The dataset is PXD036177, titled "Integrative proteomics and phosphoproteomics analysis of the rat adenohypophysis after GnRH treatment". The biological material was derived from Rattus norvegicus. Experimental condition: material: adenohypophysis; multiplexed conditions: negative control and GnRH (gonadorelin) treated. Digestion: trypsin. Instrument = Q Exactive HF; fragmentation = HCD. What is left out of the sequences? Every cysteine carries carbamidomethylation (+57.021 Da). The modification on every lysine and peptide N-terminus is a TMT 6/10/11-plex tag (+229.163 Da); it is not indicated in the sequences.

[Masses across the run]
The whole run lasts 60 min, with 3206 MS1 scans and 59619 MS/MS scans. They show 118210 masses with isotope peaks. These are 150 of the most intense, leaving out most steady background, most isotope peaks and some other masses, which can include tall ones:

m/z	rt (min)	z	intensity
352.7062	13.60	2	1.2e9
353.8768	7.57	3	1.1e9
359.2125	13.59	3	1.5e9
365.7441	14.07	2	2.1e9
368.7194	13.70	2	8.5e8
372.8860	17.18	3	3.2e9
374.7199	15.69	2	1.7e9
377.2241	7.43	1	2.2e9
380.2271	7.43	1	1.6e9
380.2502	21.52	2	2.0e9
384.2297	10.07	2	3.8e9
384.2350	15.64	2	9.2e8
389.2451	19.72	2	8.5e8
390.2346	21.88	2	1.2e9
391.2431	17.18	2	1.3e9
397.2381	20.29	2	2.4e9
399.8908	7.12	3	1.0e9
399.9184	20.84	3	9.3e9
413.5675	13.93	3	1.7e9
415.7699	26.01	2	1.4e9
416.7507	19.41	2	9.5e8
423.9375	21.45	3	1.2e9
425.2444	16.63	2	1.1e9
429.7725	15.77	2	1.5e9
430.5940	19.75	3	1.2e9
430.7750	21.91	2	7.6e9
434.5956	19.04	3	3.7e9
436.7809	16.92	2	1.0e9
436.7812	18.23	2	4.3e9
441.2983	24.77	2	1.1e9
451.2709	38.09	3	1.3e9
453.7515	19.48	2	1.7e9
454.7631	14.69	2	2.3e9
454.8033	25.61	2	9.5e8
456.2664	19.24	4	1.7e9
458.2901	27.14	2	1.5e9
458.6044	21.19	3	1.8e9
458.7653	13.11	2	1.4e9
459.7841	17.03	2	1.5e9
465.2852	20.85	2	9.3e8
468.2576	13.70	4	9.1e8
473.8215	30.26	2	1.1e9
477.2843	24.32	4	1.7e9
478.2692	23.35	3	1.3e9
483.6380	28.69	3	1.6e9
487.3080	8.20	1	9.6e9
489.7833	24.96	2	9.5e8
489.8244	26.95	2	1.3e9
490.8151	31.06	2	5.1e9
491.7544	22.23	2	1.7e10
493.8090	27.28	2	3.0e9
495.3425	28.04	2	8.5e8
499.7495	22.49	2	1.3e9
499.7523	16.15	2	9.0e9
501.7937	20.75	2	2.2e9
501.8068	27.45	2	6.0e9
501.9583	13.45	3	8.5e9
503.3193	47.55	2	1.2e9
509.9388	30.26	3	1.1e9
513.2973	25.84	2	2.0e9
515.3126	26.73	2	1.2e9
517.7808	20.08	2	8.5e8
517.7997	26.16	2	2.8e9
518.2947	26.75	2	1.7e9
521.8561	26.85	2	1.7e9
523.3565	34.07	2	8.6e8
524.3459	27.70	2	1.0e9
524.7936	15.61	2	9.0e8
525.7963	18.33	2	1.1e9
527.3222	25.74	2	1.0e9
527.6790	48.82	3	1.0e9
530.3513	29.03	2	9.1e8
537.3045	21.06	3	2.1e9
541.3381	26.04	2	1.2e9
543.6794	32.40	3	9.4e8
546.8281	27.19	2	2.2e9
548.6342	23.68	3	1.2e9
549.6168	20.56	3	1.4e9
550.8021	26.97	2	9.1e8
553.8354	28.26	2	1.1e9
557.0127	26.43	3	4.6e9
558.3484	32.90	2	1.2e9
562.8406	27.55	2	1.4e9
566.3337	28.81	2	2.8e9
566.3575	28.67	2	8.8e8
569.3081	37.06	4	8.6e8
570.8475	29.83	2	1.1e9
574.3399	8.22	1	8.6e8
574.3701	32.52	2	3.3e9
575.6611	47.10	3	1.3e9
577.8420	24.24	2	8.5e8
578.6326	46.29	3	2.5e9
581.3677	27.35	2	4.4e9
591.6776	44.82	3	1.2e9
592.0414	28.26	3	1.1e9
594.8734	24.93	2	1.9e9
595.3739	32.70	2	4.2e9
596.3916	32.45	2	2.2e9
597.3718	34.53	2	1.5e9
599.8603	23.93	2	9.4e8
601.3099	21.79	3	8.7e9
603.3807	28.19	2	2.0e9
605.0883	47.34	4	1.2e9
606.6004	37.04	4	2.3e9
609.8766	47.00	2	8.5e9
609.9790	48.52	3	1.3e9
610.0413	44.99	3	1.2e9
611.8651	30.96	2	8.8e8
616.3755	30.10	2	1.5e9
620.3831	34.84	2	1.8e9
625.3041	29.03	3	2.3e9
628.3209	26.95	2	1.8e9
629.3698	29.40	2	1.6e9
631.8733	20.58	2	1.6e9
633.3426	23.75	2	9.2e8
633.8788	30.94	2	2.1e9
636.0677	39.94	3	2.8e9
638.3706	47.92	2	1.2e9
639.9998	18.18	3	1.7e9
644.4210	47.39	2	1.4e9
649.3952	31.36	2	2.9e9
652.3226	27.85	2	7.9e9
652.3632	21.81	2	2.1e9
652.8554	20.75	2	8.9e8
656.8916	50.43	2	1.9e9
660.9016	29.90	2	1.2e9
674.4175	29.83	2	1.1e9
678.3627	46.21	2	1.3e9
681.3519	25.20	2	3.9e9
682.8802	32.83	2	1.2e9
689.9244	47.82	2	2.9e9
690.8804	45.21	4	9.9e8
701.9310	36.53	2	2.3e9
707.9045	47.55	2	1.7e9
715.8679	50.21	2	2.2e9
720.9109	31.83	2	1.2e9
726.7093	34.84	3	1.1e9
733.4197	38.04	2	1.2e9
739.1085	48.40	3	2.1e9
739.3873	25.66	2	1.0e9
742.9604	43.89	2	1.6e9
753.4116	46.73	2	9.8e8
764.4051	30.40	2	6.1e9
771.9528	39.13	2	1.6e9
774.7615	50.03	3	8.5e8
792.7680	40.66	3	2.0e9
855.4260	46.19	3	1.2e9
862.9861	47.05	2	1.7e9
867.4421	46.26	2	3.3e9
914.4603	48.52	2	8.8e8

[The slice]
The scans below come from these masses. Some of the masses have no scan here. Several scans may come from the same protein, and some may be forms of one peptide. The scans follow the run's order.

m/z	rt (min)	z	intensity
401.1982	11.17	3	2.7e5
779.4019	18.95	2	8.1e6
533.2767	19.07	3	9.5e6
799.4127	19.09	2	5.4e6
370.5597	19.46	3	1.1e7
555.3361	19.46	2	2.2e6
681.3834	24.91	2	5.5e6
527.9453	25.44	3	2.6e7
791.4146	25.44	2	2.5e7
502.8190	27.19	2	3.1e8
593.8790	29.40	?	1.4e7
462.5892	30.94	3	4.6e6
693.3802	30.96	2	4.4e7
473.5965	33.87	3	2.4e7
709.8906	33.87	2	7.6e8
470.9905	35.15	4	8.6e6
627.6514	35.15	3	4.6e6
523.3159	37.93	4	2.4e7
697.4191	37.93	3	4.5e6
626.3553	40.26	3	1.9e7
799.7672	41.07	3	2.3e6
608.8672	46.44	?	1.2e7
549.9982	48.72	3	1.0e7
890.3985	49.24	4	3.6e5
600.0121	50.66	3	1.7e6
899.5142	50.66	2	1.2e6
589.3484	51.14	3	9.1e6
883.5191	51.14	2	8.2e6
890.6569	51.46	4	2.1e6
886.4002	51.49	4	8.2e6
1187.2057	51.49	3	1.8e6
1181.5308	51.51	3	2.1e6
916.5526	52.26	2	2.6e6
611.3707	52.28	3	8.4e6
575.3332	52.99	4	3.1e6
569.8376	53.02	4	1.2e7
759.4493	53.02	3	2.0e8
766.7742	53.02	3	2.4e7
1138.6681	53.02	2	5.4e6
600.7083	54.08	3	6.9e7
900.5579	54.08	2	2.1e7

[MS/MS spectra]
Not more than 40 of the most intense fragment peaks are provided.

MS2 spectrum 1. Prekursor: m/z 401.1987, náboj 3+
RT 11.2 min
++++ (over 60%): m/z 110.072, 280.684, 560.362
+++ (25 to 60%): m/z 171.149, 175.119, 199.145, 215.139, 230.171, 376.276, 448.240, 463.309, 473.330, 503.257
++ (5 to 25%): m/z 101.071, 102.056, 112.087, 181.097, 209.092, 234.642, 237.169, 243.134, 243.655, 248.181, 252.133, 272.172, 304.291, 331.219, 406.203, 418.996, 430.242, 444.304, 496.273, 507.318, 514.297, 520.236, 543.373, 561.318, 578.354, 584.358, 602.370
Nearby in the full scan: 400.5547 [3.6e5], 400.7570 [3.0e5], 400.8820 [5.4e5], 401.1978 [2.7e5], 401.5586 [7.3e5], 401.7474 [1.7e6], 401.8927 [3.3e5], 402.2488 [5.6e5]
Peak annotations:
ion	m/z
Imm-H	110.072
y1+	175.119
cleaved tag	230.171
Imm-E	102.056
b2+	496.273
b4++	406.203
y4+	520.236
Imm-R-NH3	112.087
Potential peptides:
#1 HEWEESR (confidence 50%)
#2 another sequence or form (confidence 50%)

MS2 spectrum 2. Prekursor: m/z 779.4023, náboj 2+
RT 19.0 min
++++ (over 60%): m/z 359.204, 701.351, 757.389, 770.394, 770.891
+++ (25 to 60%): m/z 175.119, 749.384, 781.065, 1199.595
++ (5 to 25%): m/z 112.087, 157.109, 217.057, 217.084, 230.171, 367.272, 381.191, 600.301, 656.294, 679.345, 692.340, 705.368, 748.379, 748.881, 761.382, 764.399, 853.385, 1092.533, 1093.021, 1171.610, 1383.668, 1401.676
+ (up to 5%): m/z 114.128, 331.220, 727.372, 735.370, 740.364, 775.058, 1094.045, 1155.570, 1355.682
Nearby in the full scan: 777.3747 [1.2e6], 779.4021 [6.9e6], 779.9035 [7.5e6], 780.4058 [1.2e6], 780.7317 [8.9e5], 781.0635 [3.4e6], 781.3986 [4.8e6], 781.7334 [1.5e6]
Peak annotations: none made
Potential peptides: no confident match

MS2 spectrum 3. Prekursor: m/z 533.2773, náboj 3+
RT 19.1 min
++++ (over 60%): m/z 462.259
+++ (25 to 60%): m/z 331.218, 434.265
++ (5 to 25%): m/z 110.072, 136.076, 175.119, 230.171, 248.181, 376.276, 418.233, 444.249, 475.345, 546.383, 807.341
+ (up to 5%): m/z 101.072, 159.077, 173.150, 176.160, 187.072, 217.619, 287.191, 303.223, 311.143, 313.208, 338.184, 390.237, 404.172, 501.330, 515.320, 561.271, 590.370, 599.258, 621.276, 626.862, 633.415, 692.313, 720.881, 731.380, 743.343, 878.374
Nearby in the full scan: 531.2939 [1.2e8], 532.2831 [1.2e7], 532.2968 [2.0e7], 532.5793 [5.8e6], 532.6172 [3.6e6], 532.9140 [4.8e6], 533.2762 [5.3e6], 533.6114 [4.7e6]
Peak annotations:
ion	m/z
y1+	376.276
y2+	475.345
cleaved tag	230.171
b5+	807.341
y3+	546.383
b3+	621.276
y4+	633.415
b5-CH4SO+	743.343
b6+	878.374
b4+	692.313
Potential peptides:
#1 M[Oxidation]DEADASSAVK (confidence 99%)

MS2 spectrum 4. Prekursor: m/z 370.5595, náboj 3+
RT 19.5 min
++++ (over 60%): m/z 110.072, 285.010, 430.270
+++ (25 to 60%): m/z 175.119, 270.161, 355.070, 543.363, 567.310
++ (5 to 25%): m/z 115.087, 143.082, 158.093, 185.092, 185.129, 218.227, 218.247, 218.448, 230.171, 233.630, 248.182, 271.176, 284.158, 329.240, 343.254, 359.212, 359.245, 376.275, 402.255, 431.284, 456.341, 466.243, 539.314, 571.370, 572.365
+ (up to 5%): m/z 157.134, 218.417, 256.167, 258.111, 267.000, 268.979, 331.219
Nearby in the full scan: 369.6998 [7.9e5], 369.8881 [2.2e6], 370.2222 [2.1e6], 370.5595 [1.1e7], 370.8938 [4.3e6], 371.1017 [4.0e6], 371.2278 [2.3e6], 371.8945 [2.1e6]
Peak annotations:
ion	m/z
Imm-H	110.072
y4+	430.270
y1+	175.119
b3+	567.310
y5+	543.363
b3++	284.158
cleaved tag	230.171
b1+	359.212
a2+	402.255
a3+	539.314
y2-NH3+	271.176
y3+	359.245
internal LA	185.129
internal AA	143.082
y1-NH3+	158.093
internal AA-CO	115.087
internal LA-CO	157.134
internal LAA	256.167
a1+	331.219
Potential peptides:
#1 EAHLAALR (confidence 95%)

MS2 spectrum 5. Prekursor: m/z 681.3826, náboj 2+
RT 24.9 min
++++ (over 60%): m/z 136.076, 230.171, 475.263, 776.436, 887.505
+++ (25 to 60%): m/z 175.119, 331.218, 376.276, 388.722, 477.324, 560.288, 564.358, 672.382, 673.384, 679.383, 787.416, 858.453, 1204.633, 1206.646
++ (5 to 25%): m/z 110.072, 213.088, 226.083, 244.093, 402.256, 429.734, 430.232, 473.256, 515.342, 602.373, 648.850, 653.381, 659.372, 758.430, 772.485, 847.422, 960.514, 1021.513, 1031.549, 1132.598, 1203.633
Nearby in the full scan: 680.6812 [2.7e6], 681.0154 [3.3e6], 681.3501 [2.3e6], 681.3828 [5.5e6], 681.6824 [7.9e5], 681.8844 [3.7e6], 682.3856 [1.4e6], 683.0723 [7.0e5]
Peak annotations:
ion	m/z
y4+	475.263
cleaved tag	230.171
b7+	887.505
y1+	175.119
b1+	331.218
parent-H2O++	672.382
b3+	515.342
y10+	1031.549
b2+	402.256
y8+	847.422
b4+	602.373
y9+	960.514
b6+	772.485
Potential peptides:
#1 TALSAVDATQR (confidence 99%)

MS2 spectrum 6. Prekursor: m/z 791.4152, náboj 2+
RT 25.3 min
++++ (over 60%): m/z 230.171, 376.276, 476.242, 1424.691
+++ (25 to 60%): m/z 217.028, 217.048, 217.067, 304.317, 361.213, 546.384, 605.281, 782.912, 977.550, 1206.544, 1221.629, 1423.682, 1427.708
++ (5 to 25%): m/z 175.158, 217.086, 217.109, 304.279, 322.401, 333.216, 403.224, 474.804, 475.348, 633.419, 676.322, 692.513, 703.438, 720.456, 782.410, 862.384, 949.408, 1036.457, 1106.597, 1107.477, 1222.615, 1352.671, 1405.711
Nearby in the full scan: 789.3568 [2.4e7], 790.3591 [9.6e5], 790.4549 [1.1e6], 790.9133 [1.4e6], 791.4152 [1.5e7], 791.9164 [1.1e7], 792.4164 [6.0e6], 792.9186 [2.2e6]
Against scan 3, the neutral mass is about 15.99 Da lighter. Recurring here: scan 3's y1+, y2+, y3+ and y4+. Moved by the same mass: scan 3's b3+ to 605.281, b4+ to 676.322, b6+ to 862.384.
Peak annotations:
ion	m/z
cleaved tag	230.171
y1+	376.276
b2+	476.242
b10+	1206.544
y8+	977.550
b1+	361.213
b3+	605.281
y10+	1221.629
parent-NH3++	782.912
y3+	546.384
b7+	949.408
y4+	633.419
y2+	475.348
b9+	1107.477
y9+	1106.597
b6+	862.384
parent-H2O++	782.410
a1+	333.216
b8+	1036.457
b4+	676.322
y5+	720.456
y5-NH3+	703.438
Potential peptides:
#1 MDEADASSAVK (confidence 99%)

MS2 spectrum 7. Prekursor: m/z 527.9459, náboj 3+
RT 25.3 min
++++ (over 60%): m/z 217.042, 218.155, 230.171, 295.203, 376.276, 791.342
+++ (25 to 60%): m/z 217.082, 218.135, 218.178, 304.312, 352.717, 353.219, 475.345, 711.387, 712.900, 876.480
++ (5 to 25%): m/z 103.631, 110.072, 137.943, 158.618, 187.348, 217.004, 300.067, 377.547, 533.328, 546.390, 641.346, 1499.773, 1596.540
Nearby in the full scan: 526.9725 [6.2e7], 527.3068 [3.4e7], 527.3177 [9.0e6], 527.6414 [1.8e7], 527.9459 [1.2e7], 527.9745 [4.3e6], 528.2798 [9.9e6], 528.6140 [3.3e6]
The same neutral mass as scan 6, in a different charge state and at about the same time. The peaks in common include scan 6's y1+, y2+ and y3+.
Peak annotations:
ion	m/z
y1+	376.276
cleaved tag	230.171
b5+	791.342
y2+	475.345
y3+	546.390
Potential peptides:
#1 MDEADASSAVK (confidence 90%)

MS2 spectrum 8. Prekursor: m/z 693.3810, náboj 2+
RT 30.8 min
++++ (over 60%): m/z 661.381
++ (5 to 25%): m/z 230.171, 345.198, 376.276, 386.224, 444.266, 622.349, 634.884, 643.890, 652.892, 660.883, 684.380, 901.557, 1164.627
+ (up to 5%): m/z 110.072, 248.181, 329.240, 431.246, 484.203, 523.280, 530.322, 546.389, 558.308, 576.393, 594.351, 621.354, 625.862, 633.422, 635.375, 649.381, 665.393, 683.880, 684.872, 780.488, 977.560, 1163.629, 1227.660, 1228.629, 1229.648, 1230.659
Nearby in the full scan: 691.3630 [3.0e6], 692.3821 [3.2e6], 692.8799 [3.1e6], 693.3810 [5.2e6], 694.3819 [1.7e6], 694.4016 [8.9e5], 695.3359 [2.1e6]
Peak annotations:
ion	m/z
parent-CH4SO++	661.381
cleaved tag	230.171
y1+	376.276
b1+	345.198
parent-H2O++	684.380
parent-NH3++	684.872
a2+	431.246
y4+	633.422
y5+	780.488
y3+	546.389
Potential peptides:
#1 DNM[Oxidation]FSGLK (confidence 90%)

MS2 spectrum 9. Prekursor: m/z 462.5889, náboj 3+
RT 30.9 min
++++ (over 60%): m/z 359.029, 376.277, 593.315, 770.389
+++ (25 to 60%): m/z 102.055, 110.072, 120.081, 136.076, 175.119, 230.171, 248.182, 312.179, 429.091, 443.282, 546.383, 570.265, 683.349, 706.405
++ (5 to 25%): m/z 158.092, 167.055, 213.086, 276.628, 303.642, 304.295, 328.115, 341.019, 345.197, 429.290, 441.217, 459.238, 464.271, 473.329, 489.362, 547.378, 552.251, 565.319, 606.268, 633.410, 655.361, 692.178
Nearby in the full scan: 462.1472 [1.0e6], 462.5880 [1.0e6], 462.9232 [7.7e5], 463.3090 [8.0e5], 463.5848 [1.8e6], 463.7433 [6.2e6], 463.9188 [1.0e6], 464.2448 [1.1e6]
Same neutral mass as scan 8, in a different charge state and at about the same time. The peaks in common include scan 8's b1+, y1+, y3+ and y4+.
Peak annotations:
ion	m/z
y1+	376.277
Imm-F	120.081
cleaved tag	230.171
y3+	546.383
y6++	464.271
b1+	345.197
b3+	606.268
b2+	459.238
y2+	489.362
y4+	633.410
Potential peptides:
#1 DNM[Oxidation]FSGLK (confidence 99%)

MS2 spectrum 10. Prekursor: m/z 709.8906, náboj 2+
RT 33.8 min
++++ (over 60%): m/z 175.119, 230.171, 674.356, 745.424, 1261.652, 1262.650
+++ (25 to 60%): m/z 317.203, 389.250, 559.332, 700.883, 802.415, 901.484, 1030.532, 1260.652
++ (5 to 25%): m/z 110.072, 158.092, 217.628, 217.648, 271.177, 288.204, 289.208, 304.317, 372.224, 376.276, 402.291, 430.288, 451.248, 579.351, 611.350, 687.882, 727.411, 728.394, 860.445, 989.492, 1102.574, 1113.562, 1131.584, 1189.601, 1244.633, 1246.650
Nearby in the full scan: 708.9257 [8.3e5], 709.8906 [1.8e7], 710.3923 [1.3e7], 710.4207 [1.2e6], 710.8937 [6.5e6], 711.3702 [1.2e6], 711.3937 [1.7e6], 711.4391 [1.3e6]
Peak annotations:
ion	m/z
b4+	674.356
y1+	175.119
y6+	745.424
cleaved tag	230.171
b5+	802.415
y3+	389.250
b7+	1030.532
b1+	317.203
parent-H2O++	700.883
b6+	901.484
b3+	559.332
b8+	1131.584
y2-NH3+	271.177
y7+	860.445
b2+	430.288
y8+	989.492
y9+	1102.574
a1+	289.208
y3-NH3+	372.224
y1-NH3+	158.092
y6-H2O+	727.411
b8-H2O+	1113.562
y6-NH3+	728.394
y2+	288.204
a2+	402.291
Potential peptides:
#1 SLEDQVETLR (confidence 99%)

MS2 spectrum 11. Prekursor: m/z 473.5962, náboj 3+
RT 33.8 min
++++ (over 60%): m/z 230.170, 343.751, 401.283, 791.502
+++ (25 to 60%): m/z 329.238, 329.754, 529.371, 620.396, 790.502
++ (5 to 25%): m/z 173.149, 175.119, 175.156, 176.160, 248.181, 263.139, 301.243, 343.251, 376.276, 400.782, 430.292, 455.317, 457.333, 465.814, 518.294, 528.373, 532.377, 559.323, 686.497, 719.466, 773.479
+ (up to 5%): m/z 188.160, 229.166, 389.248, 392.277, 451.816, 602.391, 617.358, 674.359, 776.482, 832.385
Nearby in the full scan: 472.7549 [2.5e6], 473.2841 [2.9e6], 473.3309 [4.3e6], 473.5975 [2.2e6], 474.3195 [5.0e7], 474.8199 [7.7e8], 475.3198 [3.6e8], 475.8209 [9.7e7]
Same neutral mass as scan 10, in a different charge state and at about the same time. Recurring here: that scan's b2+, b3+, b4+, y1+ and y3+.
Peak annotations:
ion	m/z
cleaved tag	230.170
y4+	518.294
y1+	175.119
b2+	430.292
b3+	559.323
b4+	674.359
y3+	389.248
y5+	617.358
Potential peptides:
#1 SLEDQVETLR (confidence 90%)

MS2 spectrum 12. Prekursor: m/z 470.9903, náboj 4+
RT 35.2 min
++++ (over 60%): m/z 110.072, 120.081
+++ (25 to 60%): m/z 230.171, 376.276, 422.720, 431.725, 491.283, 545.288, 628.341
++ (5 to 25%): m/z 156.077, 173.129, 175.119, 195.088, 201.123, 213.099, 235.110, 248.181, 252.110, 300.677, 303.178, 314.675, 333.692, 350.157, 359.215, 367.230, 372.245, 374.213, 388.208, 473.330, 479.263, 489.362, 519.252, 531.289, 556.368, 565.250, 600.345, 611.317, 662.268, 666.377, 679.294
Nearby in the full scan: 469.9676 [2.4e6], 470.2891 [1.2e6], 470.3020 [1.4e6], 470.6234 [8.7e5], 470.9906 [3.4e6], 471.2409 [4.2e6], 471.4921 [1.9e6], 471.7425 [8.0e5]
Peak annotations:
ion	m/z
Imm-H	110.072
Imm-F	120.081
b2+	491.283
b5++	431.725
b3+	628.341
b7++	545.288
b5-H2O++	422.720
cleaved tag	230.171
b3++	314.675
y2+	213.099
internal SL-CO	173.129
y1+	156.077
y3+	350.157
b6-H2O++	479.263
b4++	388.208
y5+	565.250
y2-H2O+	195.088
y6-NH3+	662.268
a3+	600.345
internal SL	201.123
y6+	679.294
internal NH	252.110
internal FS	235.110
b3-NH3+	611.317
Potential peptides:
#1 FNHFSLNLNTNHGH (confidence 99%)

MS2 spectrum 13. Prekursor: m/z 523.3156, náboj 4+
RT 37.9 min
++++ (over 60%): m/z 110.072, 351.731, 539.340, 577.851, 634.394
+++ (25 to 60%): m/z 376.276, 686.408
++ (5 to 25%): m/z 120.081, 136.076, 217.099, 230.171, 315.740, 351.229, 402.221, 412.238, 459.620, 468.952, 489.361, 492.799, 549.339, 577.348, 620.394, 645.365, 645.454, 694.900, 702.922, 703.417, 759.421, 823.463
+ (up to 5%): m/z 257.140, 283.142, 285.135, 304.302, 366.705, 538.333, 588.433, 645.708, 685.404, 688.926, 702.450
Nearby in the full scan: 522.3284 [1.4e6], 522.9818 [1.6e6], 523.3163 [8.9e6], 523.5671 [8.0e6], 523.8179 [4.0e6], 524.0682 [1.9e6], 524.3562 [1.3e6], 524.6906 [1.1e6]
Peak annotations:
ion	m/z
Imm-H	110.072
b2++	351.731
y2+	539.340
b8++	634.394
b7++	577.851
y3+	686.408
y1+	376.276
y10++	694.900
Imm-F	120.081
Imm-Y	136.076
cleaved tag	230.171
y4++	412.238
b9+++	468.952
b6++	549.339
b9++	702.922
y4+	823.463
b5++	492.799
b2+	702.450
internal HF	285.135
internal PQG	283.142
internal HF-CO	257.140
Potential peptides:
#1 KDPQGLGLHFYK (confidence 99%)

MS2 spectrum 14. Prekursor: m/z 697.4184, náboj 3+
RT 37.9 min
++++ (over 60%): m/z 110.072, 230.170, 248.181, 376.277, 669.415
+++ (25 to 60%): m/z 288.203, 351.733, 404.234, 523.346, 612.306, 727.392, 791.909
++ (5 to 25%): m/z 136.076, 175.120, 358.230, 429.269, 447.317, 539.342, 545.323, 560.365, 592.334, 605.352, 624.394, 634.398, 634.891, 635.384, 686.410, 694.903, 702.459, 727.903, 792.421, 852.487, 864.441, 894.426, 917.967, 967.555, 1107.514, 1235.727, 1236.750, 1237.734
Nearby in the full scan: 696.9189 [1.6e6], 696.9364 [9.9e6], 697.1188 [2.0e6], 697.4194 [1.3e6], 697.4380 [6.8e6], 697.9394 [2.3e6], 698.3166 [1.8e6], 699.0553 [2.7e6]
The same neutral mass as scan 13, at another charge and at about the same time. Recurring here: scan 13's b2+, b2++, b8++, y1+, y2+, y3+ and y10++.
Peak annotations:
ion	m/z
cleaved tag	230.170
Imm-H	110.072
y1+	376.277
b2++	351.733
y3+	686.410
b2+	702.459
b8++	634.398
y2+	539.342
y7-NH3++	545.323
y10++	694.903
Imm-Y	136.076
Potential peptides:
#1 KDPQGLGLHFYK (confidence 90%)

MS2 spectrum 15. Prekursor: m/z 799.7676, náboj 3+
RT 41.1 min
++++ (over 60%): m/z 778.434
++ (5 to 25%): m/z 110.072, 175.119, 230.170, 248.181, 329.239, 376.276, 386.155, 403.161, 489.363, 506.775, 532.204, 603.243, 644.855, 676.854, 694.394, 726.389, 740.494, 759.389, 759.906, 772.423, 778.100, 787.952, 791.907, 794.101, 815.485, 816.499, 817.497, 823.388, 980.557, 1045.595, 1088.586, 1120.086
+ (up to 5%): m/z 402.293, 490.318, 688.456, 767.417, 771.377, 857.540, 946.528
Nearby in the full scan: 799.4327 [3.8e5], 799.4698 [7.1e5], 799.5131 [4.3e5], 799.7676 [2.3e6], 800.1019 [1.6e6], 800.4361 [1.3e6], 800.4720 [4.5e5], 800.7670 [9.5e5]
Peak annotations:
ion	m/z
parent-CH4SO+++	778.434
cleaved tag	230.170
y1+	376.276
y5+	815.485
y10++	787.952
b8++	676.854
b10++	791.907
b5-CH4SO+	759.389
parent-NH3+++	794.101
b9++	726.389
y7+	1045.595
b5+	823.388
y6+	946.528
a2+	402.293
y2+	490.318
Potential peptides:
#1 SIM[Oxidation]MDGKDVMPEVNK (confidence 50%)
#2 SIMM[Oxidation]DGKDVMPEVNK (confidence 40%)

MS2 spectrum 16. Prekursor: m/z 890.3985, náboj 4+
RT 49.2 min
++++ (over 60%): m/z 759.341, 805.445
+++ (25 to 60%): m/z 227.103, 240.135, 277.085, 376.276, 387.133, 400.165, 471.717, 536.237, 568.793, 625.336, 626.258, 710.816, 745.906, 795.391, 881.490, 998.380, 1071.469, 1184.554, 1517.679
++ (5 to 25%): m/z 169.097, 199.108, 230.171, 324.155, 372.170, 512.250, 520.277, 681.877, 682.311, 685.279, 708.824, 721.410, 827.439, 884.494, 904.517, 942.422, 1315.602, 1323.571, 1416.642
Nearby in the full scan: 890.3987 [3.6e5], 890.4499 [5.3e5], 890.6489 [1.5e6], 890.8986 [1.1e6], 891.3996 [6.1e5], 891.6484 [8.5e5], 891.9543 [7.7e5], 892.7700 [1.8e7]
Peak annotations:
ion	m/z
y14++	759.341
b6+	1071.469
b4+	795.391
y13++	710.816
internal PAACPE	626.258
internal PAAC	400.165
y14+	1517.679
internal CPE	387.133
b7+	1184.554
internal PAA	240.135
b9+	1416.642
y12+	1323.571
internal PPPEV	520.277
internal PEP	324.155
b3+	682.311
cleaved tag	230.171
b8+	1315.602
b5+	942.422
y6+	685.279
Potential peptides:
#1 CEYLM[Oxidation]ELMTPAACPEPPPEVPTDGDHDEL (confidence 90%)

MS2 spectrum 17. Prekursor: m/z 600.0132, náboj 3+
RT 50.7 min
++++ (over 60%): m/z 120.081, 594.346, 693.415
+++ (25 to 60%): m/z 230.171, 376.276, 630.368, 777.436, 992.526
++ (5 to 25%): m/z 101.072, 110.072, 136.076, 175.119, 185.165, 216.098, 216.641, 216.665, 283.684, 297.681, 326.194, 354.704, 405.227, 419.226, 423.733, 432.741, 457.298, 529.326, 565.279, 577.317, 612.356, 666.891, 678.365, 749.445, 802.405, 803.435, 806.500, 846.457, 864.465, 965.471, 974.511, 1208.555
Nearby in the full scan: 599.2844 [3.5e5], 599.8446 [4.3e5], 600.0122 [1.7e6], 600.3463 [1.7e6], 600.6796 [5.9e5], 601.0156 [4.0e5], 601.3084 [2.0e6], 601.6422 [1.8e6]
Peak annotations:
ion	m/z
Imm-F	120.081
y2+	594.346
y3+	693.415
y1+	376.276
b4+	630.368
cleaved tag	230.171
b7+	992.526
b5+	777.436
y4+	806.500
b4-H2O+	612.356
y2-NH3+	577.317
internal SQ	216.098
Imm-Q	101.072
b6+	864.465
b6-H2O+	846.457
b7-H2O+	974.511
a5+	749.445
Potential peptides:
#1 GLETFSQLVW[Dioxidation]K (confidence 90%)

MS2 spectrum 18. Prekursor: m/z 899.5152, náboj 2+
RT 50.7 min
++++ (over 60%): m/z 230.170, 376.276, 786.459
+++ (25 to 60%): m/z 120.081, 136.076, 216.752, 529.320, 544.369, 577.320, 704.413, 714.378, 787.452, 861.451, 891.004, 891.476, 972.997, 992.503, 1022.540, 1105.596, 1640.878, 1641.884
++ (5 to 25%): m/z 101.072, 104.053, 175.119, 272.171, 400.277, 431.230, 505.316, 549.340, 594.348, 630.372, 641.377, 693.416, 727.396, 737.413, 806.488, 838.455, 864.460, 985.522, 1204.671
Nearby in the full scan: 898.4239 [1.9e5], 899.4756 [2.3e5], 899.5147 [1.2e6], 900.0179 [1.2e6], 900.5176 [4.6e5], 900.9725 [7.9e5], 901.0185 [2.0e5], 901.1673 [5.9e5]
Same neutral mass as scan 17, at another charge and at about the same time. Recurring here: scan 17's b4+, b6+, y1+, y2+, y3+ and y4+.
Peak annotations:
ion	m/z
cleaved tag	230.170
y1+	376.276
Imm-F	120.081
b3+	529.320
y2-NH3+	577.320
parent-NH3++	891.004
b8+	1105.596
y2+	594.348
y3+	693.416
b9+	1204.671
Imm-Q	101.072
b4+	630.372
b6+	864.460
b2+	400.277
internal LVW[Dioxidation]	431.230
y4+	806.488
Potential peptides:
#1 GLETFSQLVW[Dioxidation]K (confidence 90%)

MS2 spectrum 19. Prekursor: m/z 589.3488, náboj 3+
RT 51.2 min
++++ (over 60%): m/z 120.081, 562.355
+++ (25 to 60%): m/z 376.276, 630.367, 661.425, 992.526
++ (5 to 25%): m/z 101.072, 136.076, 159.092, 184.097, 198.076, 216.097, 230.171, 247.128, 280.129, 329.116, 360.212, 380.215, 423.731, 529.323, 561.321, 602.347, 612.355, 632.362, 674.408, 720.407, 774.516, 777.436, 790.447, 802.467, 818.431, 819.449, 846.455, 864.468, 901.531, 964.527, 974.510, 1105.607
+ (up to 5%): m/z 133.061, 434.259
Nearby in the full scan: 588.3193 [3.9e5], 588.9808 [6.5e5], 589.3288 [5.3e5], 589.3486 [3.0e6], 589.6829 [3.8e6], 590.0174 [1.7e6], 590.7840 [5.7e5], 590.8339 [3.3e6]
Against scan 18, the neutral mass is about 31.99 Da lighter. The peaks in common include scan 18's b3+, b4+, b6+, b8+ and y1+. Shifted by that mass: scan 18's y2+ to 562.355, y3+ to 661.425.
Peak annotations:
ion	m/z
Imm-F	120.081
y2+	562.355
y1+	376.276
b4+	630.367
y3+	661.425
b7+	992.526
b5+	777.436
Imm-W	159.092
internal SQ	216.097
cleaved tag	230.171
Imm-Q	101.072
b4-H2O+	612.355
b3+	529.323
b6-H2O+	846.455
b6+	864.468
y4+	774.516
b7-H2O+	974.510
a7+	964.527
b8+	1105.607
Potential peptides:
#1 GLETFSQLVWK (confidence 99%)

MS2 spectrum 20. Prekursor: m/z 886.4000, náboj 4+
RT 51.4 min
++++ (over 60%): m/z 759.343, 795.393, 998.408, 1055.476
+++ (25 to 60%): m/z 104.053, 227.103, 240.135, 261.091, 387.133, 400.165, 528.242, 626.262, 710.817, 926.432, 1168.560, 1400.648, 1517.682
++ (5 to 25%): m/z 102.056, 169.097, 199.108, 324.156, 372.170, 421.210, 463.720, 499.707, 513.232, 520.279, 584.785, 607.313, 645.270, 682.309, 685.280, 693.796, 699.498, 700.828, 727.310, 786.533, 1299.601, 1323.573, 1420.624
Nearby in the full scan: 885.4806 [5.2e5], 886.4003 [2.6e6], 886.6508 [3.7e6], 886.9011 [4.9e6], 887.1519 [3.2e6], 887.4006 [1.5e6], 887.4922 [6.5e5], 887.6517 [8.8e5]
Relative to scan 16, this peptide measures about 15.99 Da lighter. Shared peaks include that scan's b3+, b4+, y6+, y12+, y13++, y14+ and y14++. Moved by the same mass: scan 16's b5+ to 926.432, b6+ to 1055.476, b7+ to 1168.560, b8+ to 1299.601, b9+ to 1400.648.
Peak annotations:
ion	m/z
b6+	1055.476
y14++	759.343
b4+	795.393
y9+	998.408
b7+	1168.560
internal PAACPE	626.262
internal PAAC	400.165
y13++	710.817
Imm-M	104.053
internal PE	227.103
b5+	926.432
internal CPE	387.133
y14+	1517.682
internal PAA	240.135
b9+	1400.648
internal ME	261.091
b3+	682.309
y12+	1323.573
internal PPPEV	520.279
b8+	1299.601
internal PEP	324.156
internal PEPP	421.210
y13+	1420.624
internal PA	169.097
y6+	685.280
Imm-E	102.056
internal TP	199.108
y4+	513.232
y9++	499.707
Potential peptides:
#1 CEYLMELMTPAACPEPPPEVPTDGDHDEL (confidence 90%)

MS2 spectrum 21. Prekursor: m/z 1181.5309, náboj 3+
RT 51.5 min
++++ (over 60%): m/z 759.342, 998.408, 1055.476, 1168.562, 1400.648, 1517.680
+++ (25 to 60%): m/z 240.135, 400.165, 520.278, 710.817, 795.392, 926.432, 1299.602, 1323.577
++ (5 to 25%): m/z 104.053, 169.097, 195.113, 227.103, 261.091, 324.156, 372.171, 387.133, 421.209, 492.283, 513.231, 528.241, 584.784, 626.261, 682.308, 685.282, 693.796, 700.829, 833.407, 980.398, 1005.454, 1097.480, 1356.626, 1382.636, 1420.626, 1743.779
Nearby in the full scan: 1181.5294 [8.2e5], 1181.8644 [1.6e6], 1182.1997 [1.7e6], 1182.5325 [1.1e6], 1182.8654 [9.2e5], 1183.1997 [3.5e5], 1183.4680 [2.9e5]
The same neutral mass as scan 20, at another charge and at about the same time. The peaks in common include scan 20's y4+, y6+, y9+, y12+, y13+, y13++, y14+ and y14++.
Peak annotations:
ion	m/z
y9+	998.408
y14++	759.342
b6+	1055.476
b7+	1168.562
b9+	1400.648
y14+	1517.680
b8+	1299.602
b4+	795.392
internal PPPEV	520.278
y13++	710.817
b5+	926.432
internal PAAC	400.165
internal PAA	240.135
y12+	1323.577
internal PAACPE	626.261
internal PE	227.103
internal CPE	387.133
internal PEPP	421.209
internal PA	169.097
y13+	1420.626
y16+	1743.779
b9-H2O+	1382.636
y6+	685.282
internal PEP	324.156
Imm-M	104.053
b3+	682.308
y10+	1097.480
y4+	513.231
y9-H2O+	980.398
internal PP	195.113
internal ME	261.091
Potential peptides:
#1 CEYLMELMTPAACPEPPPEVPTDGDHDEL (confidence 99%)

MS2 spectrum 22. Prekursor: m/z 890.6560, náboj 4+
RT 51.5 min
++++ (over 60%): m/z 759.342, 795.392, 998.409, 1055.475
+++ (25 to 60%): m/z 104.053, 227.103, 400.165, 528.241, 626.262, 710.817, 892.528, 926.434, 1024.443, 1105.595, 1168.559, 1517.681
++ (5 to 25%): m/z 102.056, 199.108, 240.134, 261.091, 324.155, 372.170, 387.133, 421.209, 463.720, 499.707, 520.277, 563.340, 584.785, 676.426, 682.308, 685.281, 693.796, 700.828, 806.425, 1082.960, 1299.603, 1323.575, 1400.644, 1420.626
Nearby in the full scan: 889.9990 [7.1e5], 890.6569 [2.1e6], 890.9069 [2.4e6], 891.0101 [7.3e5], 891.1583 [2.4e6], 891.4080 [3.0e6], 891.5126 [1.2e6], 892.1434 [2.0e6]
Peak annotations:
ion	m/z
b6+	1055.475
b4+	795.392
y14++	759.342
y9+	998.409
b7+	1168.559
Imm-M	104.053
b5+	926.434
y13++	710.817
internal AACP	400.165
internal PE	227.103
y14+	1517.681
b3+	682.308
internal CPE	387.133
internal ME	261.091
y12+	1323.575
b9+	1400.644
internal PPPEV	520.277
b8+	1299.603
y9++	499.707
y6+	685.281
y13+	1420.626
internal PT	199.108
internal PEP	324.155
Imm-E	102.056
internal PEPP	421.209
Potential peptides:
#1 CEYLMELMTP[Oxidation]AACPEPPPEVPTDGDHDEL via the M+1 peak (confidence 45%)
#2 CEYLMELMTPAACP[Oxidation]EPPPEVPTDGDHDEL via the M+1 peak (confidence 45%)

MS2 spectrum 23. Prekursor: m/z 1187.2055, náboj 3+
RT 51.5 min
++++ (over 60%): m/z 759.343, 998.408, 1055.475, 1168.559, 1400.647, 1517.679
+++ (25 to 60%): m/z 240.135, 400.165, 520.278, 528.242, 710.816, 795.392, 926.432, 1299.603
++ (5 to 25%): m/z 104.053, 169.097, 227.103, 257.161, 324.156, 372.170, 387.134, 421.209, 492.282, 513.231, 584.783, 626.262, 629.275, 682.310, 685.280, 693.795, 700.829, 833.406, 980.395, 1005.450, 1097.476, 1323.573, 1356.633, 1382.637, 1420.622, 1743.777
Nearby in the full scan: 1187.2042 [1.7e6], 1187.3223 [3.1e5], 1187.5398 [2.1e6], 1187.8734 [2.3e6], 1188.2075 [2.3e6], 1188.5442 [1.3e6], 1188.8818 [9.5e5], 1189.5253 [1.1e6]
Peak annotations:
ion	m/z
y9+	998.408
y14++	759.343
b6+	1055.475
b9+	1400.647
y14+	1517.679
b7+	1168.559
b8+	1299.603
b4+	795.392
internal PPPEV	520.278
internal AACP	400.165
y13++	710.816
b5+	926.432
internal PE	227.103
internal CPE	387.134
y16+	1743.777
y12+	1323.573
internal PEPP	421.209
y13+	1420.622
b9-H2O+	1382.637
y6+	685.280
Imm-M	104.053
y10+	1097.476
y4+	513.231
b3+	682.310
internal PEP	324.156
y9-H2O+	980.395
Potential peptides:
#1 CEYLMELMTP[Oxidation]AACPEPPPEVPTDGDHDEL via the M+1 peak (confidence 85%)
#2 another sequence or form (confidence 15%)

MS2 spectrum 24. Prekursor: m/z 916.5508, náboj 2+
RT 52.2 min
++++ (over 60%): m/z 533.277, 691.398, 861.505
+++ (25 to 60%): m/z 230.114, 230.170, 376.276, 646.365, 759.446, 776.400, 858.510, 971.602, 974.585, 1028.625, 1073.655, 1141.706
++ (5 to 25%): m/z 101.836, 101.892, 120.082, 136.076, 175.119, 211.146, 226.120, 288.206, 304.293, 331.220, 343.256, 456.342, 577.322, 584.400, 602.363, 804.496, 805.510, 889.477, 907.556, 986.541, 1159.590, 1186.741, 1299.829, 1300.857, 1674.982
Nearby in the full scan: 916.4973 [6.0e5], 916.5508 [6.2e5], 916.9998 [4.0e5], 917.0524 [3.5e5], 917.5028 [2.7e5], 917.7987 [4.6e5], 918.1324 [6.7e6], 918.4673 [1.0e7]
Peak annotations:
ion	m/z
y3+	691.398
y5+	861.505
b3+	533.277
b5+	759.446
b6+	858.510
cleaved tag	230.170
b4+	646.365
y6+	974.585
b7+	971.602
y7+	1073.655
b9+	1141.706
b8+	1028.625
y1+	376.276
y2-NH3+	577.322
y9+	1299.829
b1+	331.220
y8+	1186.741
internal LP	211.146
parent-H2O++	907.556
Potential peptides:
#1 TSDLIVLGLPW[Dioxidation]K (confidence 90%)

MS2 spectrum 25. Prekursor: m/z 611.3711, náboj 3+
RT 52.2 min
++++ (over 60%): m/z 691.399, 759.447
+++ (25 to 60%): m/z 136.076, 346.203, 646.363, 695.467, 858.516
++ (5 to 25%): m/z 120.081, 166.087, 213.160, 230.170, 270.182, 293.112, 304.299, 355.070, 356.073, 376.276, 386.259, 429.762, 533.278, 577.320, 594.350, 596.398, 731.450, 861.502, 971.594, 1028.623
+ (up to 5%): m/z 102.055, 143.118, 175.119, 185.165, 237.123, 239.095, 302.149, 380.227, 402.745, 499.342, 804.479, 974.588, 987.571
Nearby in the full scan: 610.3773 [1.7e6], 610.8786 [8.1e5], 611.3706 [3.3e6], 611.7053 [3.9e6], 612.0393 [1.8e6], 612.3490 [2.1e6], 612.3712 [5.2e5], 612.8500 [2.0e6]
Same neutral mass as scan 24, at another charge and at about the same time. The peaks in common include scan 24's b5+, b6+, b7+, b8+, y1+, y3+, y5+ and y6+.
Peak annotations:
ion	m/z
y3+	691.399
b5+	759.447
b6+	858.516
b4+	646.363
y3++	346.203
b8+	1028.623
y1+	376.276
y5+	861.502
b3+	533.278
y2-NH3+	577.320
cleaved tag	230.170
y2+	594.350
internal VLG	270.182
internal IV	213.160
b7+	971.594
a5+	731.450
y4+	804.479
y6+	974.588
y4++	402.745
internal IV-CO	185.165
Potential peptides:
#1 TSDLIVLGLPW[Dioxidation]K (confidence 90%)

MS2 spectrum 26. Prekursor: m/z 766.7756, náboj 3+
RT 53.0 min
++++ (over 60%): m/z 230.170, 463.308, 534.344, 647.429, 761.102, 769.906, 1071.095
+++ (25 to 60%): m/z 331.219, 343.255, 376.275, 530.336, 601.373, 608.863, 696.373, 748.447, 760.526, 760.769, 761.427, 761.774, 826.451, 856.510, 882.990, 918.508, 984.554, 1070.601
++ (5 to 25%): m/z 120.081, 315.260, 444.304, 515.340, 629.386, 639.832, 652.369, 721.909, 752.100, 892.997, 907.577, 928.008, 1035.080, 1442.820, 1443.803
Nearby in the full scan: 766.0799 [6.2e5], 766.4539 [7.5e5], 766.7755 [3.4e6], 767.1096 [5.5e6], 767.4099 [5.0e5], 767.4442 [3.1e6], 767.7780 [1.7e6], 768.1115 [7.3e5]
Peak annotations:
ion	m/z
y3+	534.344
cleaved tag	230.170
y4+	647.429
parent-NH3+++	761.102
y2+	463.308
y1+	376.275
y5+	760.526
y16++	984.554
parent-H2O+++	760.769
b1+	331.219
b6+	856.510
y11++	721.909
b4+	629.386
Imm-F	120.081
y15++	928.008
y6+	907.577
b2+	444.304
b3+	515.340
y11+	1442.820
Potential peptides:
#1 TLANLNPESSLFIIASK plus a sodium ion in place of a proton (+21.982 Da), site not determined (confidence 90%)

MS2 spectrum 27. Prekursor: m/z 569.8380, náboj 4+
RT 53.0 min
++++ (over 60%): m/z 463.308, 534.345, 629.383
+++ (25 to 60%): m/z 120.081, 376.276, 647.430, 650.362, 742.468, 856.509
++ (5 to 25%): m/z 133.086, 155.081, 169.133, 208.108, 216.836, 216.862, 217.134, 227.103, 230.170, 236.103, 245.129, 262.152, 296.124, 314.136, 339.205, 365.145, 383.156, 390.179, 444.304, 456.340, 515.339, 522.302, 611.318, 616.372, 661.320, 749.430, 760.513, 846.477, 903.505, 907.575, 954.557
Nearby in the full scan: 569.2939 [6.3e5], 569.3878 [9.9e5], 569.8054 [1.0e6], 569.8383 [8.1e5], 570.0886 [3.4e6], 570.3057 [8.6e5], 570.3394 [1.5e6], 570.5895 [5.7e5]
Compared with scan 26, this peptide measures about 21.98 Da lighter. Shared peaks include that scan's b4+, b6+, y1+, y2+, y3+, y4+, y5+ and y6+.
Peak annotations:
ion	m/z
y3+	534.345
y2+	463.308
b4+	629.383
b6+	856.509
y1+	376.276
Imm-F	120.081
y4+	647.430
b5+	742.468
b3+	515.339
internal PE	227.103
cleaved tag	230.170
internal PESSLF	661.320
internal PES	314.136
b2+	444.304
y5+	760.513
internal PES-H2O	296.124
y6+	907.575
Potential peptides:
#1 TLANLNPESSLFIIASK (confidence 99%)

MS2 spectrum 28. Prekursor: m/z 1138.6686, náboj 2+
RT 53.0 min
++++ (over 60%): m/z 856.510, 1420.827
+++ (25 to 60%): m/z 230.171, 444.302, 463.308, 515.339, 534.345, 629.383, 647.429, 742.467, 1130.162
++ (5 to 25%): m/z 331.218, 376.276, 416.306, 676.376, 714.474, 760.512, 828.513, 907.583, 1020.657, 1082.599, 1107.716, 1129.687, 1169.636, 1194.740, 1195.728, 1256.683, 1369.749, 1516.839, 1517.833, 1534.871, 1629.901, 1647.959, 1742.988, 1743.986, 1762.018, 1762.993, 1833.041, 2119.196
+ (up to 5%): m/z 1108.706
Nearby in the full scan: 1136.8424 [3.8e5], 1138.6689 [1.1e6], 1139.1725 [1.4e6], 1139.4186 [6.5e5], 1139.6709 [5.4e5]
The same neutral mass as scan 27, at another charge and at about the same time. The peaks in common include that scan's b5+, b6+, y1+, y2+, y3+, y4+, y5+ and y6+.
Peak annotations:
ion	m/z
b6+	856.510
y11+	1420.827
y3+	534.345
b5+	742.467
parent-NH3++	1130.162
b4+	629.383
y4+	647.429
y2+	463.308
b3+	515.339
b2+	444.302
cleaved tag	230.171
y12+	1534.871
y1+	376.276
b1+	331.218
y5+	760.512
y6+	907.583
y9+	1194.740
y12-NH3+	1517.833
a5+	714.474
b13+	1629.901
a6+	828.513
b8+	1082.599
y14-H2O+	1743.986
b11+	1369.749
b14+	1742.988
y15+	1833.041
y7+	1020.657
b9+	1169.636
y13+	1647.959
a2+	416.306
Potential peptides:
#1 TLANLNPESSLFIIASK (confidence 99%)

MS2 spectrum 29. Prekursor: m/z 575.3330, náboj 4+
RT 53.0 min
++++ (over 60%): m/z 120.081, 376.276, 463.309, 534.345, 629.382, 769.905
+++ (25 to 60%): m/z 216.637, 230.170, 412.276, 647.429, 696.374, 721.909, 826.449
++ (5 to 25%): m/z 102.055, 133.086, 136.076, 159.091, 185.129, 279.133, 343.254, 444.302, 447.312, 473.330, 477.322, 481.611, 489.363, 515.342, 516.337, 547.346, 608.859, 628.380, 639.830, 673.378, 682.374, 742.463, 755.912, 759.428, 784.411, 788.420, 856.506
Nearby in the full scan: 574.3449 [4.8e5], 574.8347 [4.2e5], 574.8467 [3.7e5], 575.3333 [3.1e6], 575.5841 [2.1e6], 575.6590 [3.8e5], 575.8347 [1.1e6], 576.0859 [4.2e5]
The same neutral mass as scan 26, at another charge and at about the same time. Recurring here: scan 26's b3+, b4+, b6+, y1+, y2+, y3+, y4+ and y11++.
Peak annotations:
ion	m/z
Imm-F	120.081
y3+	534.345
y2+	463.309
y1+	376.276
b4+	629.382
y11++	721.909
y4+	647.429
cleaved tag	230.170
b3+	515.342
b5+	742.463
b2+	444.302
y3-H2O+	516.337
b6+	856.506
y10++	673.378
internal LA	185.129
Potential peptides:
#1 TLANLNPESSLFIIASK with a sodium ion in place of a proton (+21.982 Da); the site is not settled (confidence 90%)

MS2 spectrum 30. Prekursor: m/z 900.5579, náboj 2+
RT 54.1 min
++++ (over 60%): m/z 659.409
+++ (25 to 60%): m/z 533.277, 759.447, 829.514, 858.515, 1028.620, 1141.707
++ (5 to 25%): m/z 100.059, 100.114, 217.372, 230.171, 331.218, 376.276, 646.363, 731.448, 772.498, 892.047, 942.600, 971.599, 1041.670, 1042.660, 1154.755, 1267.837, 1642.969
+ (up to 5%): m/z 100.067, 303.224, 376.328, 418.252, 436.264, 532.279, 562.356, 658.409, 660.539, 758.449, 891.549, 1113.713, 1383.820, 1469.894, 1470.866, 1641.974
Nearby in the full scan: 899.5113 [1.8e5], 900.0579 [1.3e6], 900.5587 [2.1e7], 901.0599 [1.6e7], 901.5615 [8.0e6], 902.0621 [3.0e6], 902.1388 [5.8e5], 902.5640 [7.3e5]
Against scan 24, the neutral mass is about 31.99 Da lighter. The peaks in common include that scan's b3+, b4+, b5+, b6+, b7+, b8+, b9+ and y1+. Moved by the same mass: that scan's y3+ to 659.409, y5+ to 829.514, y6+ to 942.600, y7+ to 1041.670, y8+ to 1154.755.
Peak annotations:
ion	m/z
y3+	659.409
b3+	533.277
b5+	759.447
b6+	858.515
y5+	829.514
b8+	1028.620
b9+	1141.707
b7+	971.599
y1+	376.276
b4+	646.363
y6+	942.600
cleaved tag	230.171
y7+	1041.670
y9+	1267.837
b1+	331.218
y4+	772.498
y8+	1154.755
parent-NH3++	892.047
a5+	731.448
parent-H2O++	891.549
b2+	418.252
a9+	1113.713
y2+	562.356
y11+	1469.894
a1+	303.224
Potential peptides:
#1 TSDLIVLGLPWK (confidence 99%)

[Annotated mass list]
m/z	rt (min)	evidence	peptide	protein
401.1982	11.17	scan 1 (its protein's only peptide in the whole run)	HEWEESR (uncertain)	Dnah11, if the peptide is right (rests on one peptide)
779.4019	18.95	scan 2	unlabelled	-
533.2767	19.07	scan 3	M[Oxidation]DEADASSAVK	Tardbp
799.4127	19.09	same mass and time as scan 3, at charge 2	M[Oxidation]DEADASSAVK	Tardbp
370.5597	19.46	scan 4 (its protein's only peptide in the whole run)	EAHLAALR	Stmn3 (rests on one peptide)
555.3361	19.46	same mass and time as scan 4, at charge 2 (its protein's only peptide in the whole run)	EAHLAALR	Stmn3 (rests on one peptide)
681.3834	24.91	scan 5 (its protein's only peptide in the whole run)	TALSAVDATQR	Polr1a (rests on one peptide)
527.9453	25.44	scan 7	MDEADASSAVK	Tardbp
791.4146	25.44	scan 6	MDEADASSAVK	Tardbp
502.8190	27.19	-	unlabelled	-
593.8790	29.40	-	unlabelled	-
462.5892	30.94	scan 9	DNM[Oxidation]FSGLK	Gpi
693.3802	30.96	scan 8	DNM[Oxidation]FSGLK	Gpi
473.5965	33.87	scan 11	SLEDQVETLR	Prkcsh
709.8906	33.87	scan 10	SLEDQVETLR	Prkcsh
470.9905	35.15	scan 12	FNHFSLNLNTNHGH	Gpi
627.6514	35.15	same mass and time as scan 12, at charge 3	FNHFSLNLNTNHGH	Gpi
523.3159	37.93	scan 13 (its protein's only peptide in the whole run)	KDPQGLGLHFYK	Nup155 (rests on one peptide)
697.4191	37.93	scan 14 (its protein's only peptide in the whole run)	KDPQGLGLHFYK	Nup155 (rests on one peptide)
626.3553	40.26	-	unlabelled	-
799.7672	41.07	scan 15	SIM[Oxidation]MDGKDVMPEVNK (site uncertain)	Gpi
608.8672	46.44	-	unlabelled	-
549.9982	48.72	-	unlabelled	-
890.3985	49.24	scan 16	CEYLM[Oxidation]ELMTPAACPEPPPEVPTDGDHDEL	Prkcsh
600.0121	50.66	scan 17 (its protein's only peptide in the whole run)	GLETFSQLVW[Dioxidation]K	Hexa (rests on one peptide)
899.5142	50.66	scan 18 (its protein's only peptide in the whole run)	GLETFSQLVW[Dioxidation]K	Hexa (rests on one peptide)
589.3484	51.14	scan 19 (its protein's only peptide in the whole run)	GLETFSQLVWK	Hexa (rests on one peptide)
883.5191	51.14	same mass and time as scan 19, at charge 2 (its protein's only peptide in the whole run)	GLETFSQLVWK	Hexa (rests on one peptide)
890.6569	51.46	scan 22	CEYLMELMTP[Oxidation]AACPEPPPEVPTDGDHDEL via the M+1 peak (site uncertain)	Prkcsh
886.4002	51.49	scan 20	CEYLMELMTPAACPEPPPEVPTDGDHDEL	Prkcsh
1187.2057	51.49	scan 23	CEYLMELMTP[Oxidation]AACPEPPPEVPTDGDHDEL via the M+1 peak	Prkcsh
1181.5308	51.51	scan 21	CEYLMELMTPAACPEPPPEVPTDGDHDEL	Prkcsh
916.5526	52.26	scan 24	TSDLIVLGLPW[Dioxidation]K	Tardbp
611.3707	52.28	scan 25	TSDLIVLGLPW[Dioxidation]K	Tardbp
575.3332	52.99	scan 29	TLANLNPESSLFIIASK and a sodium ion in place of a proton (+21.982 Da), position not fixed by the fragments	Gpi
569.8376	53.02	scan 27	TLANLNPESSLFIIASK	Gpi
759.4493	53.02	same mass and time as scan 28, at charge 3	TLANLNPESSLFIIASK	Gpi
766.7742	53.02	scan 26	TLANLNPESSLFIIASK, carrying a sodium ion in place of a proton (+21.982 Da) at an undetermined site	Gpi
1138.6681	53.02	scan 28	TLANLNPESSLFIIASK	Gpi
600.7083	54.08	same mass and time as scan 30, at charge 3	TSDLIVLGLPWK	Tardbp
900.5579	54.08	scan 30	TSDLIVLGLPWK	Tardbp

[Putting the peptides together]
- Scans 3, 6, 7, 24, 25 and 30: 2 peptides of TAR DNA-binding protein 43 (Tardbp, A0A8I6GLU8). These scans cover residues 85-95 and 103-114 of its 414 residues.
- Scans 8, 9, 12, 15, 26, 27, 28 and 29: 4 peptides of Glucose-6-phosphate isomerase (Gpi, Q6P6V0). These scans cover residues 37-50, 82-89, 110-124 and 195-211 of its 558 residues.
- Scans 10, 11, 16, 20, 21, 22 and 23: 2 peptides of Glucosidase 2 subunit beta (Prkcsh, F7EM53). These scans cover residues 167-176 and 497-525 of its 525 residues.